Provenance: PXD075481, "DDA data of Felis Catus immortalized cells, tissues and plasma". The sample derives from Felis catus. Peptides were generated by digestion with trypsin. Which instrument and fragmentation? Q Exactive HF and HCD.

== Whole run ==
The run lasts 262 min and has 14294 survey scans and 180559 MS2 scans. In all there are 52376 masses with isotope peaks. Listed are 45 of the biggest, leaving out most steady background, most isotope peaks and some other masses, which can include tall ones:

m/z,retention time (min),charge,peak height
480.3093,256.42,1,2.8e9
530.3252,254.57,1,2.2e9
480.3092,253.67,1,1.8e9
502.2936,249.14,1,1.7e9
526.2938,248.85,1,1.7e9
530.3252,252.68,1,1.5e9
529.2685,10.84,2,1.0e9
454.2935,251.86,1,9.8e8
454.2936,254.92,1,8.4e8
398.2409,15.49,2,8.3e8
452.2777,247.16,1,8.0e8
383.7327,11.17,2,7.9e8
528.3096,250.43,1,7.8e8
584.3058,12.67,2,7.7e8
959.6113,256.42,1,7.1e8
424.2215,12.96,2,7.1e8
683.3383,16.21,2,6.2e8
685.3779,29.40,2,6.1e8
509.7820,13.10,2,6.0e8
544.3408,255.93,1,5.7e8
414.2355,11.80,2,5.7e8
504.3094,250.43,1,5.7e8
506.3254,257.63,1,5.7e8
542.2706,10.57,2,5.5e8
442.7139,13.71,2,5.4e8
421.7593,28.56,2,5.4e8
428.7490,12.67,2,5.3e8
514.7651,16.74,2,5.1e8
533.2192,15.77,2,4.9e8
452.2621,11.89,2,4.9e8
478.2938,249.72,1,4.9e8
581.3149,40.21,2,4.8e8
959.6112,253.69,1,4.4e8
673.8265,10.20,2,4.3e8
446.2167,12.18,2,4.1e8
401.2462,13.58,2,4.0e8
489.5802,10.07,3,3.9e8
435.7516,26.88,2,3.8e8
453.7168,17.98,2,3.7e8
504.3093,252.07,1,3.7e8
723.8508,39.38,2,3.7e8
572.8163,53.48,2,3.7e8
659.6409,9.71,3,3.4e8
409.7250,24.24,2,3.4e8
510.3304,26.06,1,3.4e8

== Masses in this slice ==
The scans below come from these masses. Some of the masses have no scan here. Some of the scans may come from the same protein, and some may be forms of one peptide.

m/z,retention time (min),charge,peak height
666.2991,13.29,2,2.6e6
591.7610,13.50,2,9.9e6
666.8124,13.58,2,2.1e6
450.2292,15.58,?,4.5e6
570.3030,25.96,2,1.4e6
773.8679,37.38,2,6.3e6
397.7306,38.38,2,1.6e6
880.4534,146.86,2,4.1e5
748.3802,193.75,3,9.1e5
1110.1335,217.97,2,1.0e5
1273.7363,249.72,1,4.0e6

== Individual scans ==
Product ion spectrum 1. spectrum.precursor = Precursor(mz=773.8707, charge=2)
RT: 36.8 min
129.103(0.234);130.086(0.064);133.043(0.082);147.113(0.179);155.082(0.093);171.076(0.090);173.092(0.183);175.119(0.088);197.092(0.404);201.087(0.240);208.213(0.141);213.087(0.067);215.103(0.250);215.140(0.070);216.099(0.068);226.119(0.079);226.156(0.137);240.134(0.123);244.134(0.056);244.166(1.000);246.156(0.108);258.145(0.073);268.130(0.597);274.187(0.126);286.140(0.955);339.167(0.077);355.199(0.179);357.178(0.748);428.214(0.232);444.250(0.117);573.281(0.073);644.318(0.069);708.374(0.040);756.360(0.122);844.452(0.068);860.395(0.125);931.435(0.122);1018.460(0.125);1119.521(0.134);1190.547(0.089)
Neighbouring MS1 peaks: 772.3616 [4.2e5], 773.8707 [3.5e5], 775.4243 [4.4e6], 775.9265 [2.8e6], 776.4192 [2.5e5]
Sequences that fit:
1. (ac)-ATAAATSASEAEAEPK - confident
Annotated peaks: y(1)-H2O 129.10; y(1)-NH3 130.09; y(1) 147.11; TA-H2O internal 155.08; TA internal 173.09; b(2)-H2O 197.09; EA internal 201.09; b(2) 215.10; y(2)-H2O 226.16; y(2) 244.17; a(3) 258.15; b(3)-H2O 268.13; b(3) 286.14; b(4)-H2O 339.17; y(3)-H2O 355.20; b(4) 357.18; b(5) 428.21; y(4) 444.25; y(5) 573.28; y(6) 644.32; b(9)-H2O 756.36; y(8) 860.40; y(9) 931.44; y(10) 1018.46; y(11) 1119.52; y(12) 1190.55

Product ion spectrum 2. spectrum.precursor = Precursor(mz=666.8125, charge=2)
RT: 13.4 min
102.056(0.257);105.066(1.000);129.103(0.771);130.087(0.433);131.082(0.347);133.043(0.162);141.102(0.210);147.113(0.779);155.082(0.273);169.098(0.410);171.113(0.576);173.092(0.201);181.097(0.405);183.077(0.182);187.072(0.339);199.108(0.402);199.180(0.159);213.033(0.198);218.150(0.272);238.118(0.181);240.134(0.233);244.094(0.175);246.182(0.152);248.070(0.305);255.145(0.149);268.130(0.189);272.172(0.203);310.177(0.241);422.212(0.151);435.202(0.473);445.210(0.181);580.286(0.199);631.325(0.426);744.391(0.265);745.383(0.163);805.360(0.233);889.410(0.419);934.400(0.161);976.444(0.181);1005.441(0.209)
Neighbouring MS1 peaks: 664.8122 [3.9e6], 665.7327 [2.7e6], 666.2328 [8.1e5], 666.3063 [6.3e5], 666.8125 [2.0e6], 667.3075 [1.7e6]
Sequences that fit:
1. AGPTAEGEEDEVK isolated at M+1 - fairly confident
Annotated peaks: imm(E) 102.06; y(1)-H2O 129.10; y(1)-NH3 130.09; y(1) 147.11; y(2) 246.18; y(7) 805.36; y(8) 934.40; y(9) 1005.44

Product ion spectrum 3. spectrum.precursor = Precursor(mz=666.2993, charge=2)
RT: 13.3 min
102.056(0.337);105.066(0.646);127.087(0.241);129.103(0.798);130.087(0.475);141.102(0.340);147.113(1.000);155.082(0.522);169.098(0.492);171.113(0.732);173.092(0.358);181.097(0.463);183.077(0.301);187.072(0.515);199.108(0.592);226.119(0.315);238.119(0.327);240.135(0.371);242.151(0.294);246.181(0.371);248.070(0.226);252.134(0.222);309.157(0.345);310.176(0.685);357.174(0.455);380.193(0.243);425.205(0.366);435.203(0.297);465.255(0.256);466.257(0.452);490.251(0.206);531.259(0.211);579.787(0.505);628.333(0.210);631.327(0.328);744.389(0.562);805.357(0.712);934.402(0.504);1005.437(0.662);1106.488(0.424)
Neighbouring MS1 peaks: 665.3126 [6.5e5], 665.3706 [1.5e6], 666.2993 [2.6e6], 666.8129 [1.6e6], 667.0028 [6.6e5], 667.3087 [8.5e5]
Sequences that fit:
1. AGPTAEGEEDEVK - confident
Annotated peaks: imm(E) 102.06; y(1)-H2O 129.10; y(1)-NH3 130.09; y(1) 147.11; b(3) 226.12; y(2) 246.18; b(4)-H2O 309.16; b(5)-H2O 380.19; y(4) 490.25; y(7) 805.36; y(8) 934.40; y(9) 1005.44; y(10) 1106.49

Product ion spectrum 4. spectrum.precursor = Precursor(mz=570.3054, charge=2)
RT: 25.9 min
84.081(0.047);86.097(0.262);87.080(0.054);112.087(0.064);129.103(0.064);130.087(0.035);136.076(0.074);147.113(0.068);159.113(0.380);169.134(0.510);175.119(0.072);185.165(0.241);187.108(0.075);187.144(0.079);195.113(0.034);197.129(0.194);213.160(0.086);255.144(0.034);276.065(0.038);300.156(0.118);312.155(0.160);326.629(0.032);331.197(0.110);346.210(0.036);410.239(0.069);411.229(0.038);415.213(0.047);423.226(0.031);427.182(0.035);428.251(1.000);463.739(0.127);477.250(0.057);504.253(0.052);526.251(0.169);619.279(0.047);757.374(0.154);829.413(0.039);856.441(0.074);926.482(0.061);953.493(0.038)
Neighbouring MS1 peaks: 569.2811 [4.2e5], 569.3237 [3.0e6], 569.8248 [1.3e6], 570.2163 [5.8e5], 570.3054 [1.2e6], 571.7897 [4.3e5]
Sequences that fit:
1. SVPVDVDPPSK - confident
Annotated peaks: imm(K-NH3) 84.08; y(1)-H2O 129.10; y(1)-NH3 130.09; y(1) 147.11; a(2) 159.11; VP-CO internal 169.13; b(2) 187.11; PP internal 195.11; VP internal 197.13; PVD internal 312.16; y(3) 331.20; y(4)-H2O 410.24; DVDP internal 427.18; y(4) 428.25; y(9)++ 477.25; y(5)-NH3 526.25; y(7) 757.37; y(8) 856.44; y(9) 953.49

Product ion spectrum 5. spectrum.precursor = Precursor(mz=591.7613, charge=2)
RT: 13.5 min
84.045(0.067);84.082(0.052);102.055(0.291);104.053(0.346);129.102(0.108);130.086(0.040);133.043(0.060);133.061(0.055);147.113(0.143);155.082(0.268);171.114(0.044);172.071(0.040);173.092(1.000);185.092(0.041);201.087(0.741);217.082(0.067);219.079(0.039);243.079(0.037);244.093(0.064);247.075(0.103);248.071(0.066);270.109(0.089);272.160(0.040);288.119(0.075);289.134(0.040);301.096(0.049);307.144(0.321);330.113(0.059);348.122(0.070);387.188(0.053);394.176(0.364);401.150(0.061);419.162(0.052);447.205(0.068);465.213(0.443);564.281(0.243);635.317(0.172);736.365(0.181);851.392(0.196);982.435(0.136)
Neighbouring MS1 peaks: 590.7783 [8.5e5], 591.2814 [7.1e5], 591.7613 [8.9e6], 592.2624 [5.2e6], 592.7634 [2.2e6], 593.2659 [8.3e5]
Sequences that fit:
1. AEMDTAVASC(cam)K - confident
Annotated peaks: imm(E-H2O) 84.05; imm(K-NH3) 84.08; imm(E) 102.06; imm(M) 104.05; y(1)-H2O 129.10; y(1)-NH3 130.09; imm(C(cam)) 133.04; y(1) 147.11; AV internal 171.11; a(2) 173.09; b(2) 201.09; DT internal 217.08; MD-CO internal 219.08; MD internal 247.08; SC(cam) internal 248.07; DTA-H2O internal 270.11; TAV internal 272.16; DTA internal 288.12; y(2)-H2O 289.13; y(2) 307.14; MDT-H2O internal 330.11; MDT internal 348.12; DTAV internal 387.19; y(3) 394.18; MDTA internal 419.16; y(4)-H2O 447.21; y(4) 465.21; y(5) 564.28; y(6) 635.32; y(7) 736.37; y(8) 851.39; y(9) 982.44

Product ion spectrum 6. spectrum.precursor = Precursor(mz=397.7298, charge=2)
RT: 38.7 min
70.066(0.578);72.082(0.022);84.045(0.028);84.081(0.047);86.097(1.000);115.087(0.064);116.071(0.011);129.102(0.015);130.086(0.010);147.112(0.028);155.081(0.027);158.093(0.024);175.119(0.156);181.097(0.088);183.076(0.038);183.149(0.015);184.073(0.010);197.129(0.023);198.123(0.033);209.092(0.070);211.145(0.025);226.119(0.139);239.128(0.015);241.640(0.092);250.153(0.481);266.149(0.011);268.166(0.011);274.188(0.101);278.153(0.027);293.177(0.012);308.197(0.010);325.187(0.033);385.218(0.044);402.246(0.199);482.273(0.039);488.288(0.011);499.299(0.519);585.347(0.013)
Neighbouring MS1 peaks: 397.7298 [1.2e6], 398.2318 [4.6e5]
Sequences that fit:
1. (pyro)-QALPQVR - fairly confident
Annotated peaks: imm(P) 70.07; imm(V) 72.08; a(1) 84.05; imm(L/I) 86.10; a(2) 155.08; y(1)-NH3 158.09; y(1) 175.12; b(2) 183.08; LP-CO internal 183.15; PQ-CO internal 198.12; LP internal 211.15; PQ internal 226.12; y(4)-NH3++ 241.64; y(4)++ 250.15; a(3) 268.17; y(2) 274.19; b(3)-H2O 278.15; PQV internal 325.19; y(3)-NH3 385.22; y(3) 402.25; y(4)-NH3 482.27; y(4) 499.30

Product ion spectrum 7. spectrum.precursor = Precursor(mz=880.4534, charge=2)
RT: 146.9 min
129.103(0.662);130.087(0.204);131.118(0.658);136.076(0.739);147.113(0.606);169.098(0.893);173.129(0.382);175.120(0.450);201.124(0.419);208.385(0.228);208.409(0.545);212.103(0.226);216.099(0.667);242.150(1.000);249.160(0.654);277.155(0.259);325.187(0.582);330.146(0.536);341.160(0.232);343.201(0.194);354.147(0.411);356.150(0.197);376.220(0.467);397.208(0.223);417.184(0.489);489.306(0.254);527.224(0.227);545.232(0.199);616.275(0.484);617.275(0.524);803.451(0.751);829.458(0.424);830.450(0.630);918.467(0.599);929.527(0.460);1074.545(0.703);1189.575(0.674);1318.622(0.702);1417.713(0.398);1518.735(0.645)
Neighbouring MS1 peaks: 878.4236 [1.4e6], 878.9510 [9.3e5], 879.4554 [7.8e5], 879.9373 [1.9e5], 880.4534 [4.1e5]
Sequences that fit:
1. LQTVEDGVDAVQTASAR - confident
Annotated peaks: y(1) 175.12; b(2) 242.15; b(3)-H2O 325.19; b(3) 343.20; y(8) 803.45; y(9) 918.47; y(11) 1074.55; y(12) 1189.58; y(13) 1318.62; y(14) 1417.71; y(15) 1518.74

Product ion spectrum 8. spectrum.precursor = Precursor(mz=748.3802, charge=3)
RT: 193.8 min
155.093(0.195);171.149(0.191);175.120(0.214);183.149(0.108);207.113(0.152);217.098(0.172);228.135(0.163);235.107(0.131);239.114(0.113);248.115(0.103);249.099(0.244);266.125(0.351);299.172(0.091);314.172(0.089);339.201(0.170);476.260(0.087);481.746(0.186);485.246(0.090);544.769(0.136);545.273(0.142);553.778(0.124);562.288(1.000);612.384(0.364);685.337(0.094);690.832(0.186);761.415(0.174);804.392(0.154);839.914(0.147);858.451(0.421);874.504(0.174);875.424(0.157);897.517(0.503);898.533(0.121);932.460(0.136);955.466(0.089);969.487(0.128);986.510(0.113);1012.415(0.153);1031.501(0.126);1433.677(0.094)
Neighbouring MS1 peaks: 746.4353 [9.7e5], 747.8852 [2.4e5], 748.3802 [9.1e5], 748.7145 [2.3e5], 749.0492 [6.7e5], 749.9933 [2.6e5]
Sequences that fit:
1. FSVPLQHFC(cam)GGDPSTPIQVR isolated at M+1 - leaning
2. FSVPLQ(deam)HFC(cam)GGDPSTPIQVR - doubtful
Annotated peaks (first sequence): y(1) 175.12; a(2) 207.11; b(2)-H2O 217.10; b(2) 235.11; PLQ internal 339.20; PLQH internal 476.26; y(5) 612.38; y(8) 897.52; y(13) 1433.68

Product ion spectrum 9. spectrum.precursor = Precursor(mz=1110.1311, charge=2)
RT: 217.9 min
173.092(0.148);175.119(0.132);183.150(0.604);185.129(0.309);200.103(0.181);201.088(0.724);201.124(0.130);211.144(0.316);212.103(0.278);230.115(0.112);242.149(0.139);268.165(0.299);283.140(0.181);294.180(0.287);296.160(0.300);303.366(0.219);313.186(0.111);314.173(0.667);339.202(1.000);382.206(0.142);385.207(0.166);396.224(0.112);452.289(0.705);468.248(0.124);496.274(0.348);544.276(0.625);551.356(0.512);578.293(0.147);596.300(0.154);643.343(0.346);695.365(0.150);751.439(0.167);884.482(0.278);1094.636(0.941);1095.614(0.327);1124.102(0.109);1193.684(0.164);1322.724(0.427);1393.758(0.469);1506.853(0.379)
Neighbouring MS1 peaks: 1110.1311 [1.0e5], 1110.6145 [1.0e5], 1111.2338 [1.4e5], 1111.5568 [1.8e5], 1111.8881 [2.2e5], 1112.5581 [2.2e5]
Sequences that fit:
1. EALAQTVLAEVPIQLVSYFK - confident
Annotated peaks: a(2) 173.09; PI-CO internal 183.15; AL internal 185.13; AQ internal 200.10; b(2) 201.09; TV internal 201.12; PI internal 211.14; QT-H2O internal 212.10; QT internal 230.12; IQ internal 242.15; y(2) 294.18; b(3)-H2O 296.16; LAQ internal 313.19; b(3) 314.17; PIQ internal 339.20; b(4) 385.21; PIQL internal 452.29; y(4) 544.28; PIQLV internal 551.36; b(6)-H2O 596.30; y(5) 643.34; b(7)-H2O 695.37; y(7) 884.48; y(9) 1094.64; y(10) 1193.68; y(11) 1322.72; y(12) 1393.76; y(13) 1506.85

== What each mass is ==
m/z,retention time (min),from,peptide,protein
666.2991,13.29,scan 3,AGPTAEGEEDEVK,SART3
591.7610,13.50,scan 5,AEMDTAVASC(cam)K,ALDH6A1
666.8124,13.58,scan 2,AGPTAEGEEDEVK isolated at M+1,SART3
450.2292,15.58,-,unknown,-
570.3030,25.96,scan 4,SVPVDVDPPSK,SART3
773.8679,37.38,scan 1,(ac)-ATAAATSASEAEAEPK,SART3
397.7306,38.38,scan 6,(pyro)-QALPQVR,CPNE1
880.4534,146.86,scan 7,LQTVEDGVDAVQTASAR,CKAP4
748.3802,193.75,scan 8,FSVPLQHFC(cam)GGDPSTPIQVR isolated at M+1 (uncertain),CPNE1
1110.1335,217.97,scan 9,EALAQTVLAEVPIQLVSYFK,CPNE1
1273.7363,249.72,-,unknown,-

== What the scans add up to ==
- Scans 1, 2, 3 and 4: 3 peptides of RRM domain-containing protein (SART3, A0ABI8A6E9). These scans cover residues 97-125 and 766-776 of its 1059 residues.
- Scans 6, 8 and 9: 3 peptides of C2 domain-containing protein (CPNE1, A0ABI7ZVQ2). These scans cover residues 273-292, 459-465 and 576-595 of its 618 residues.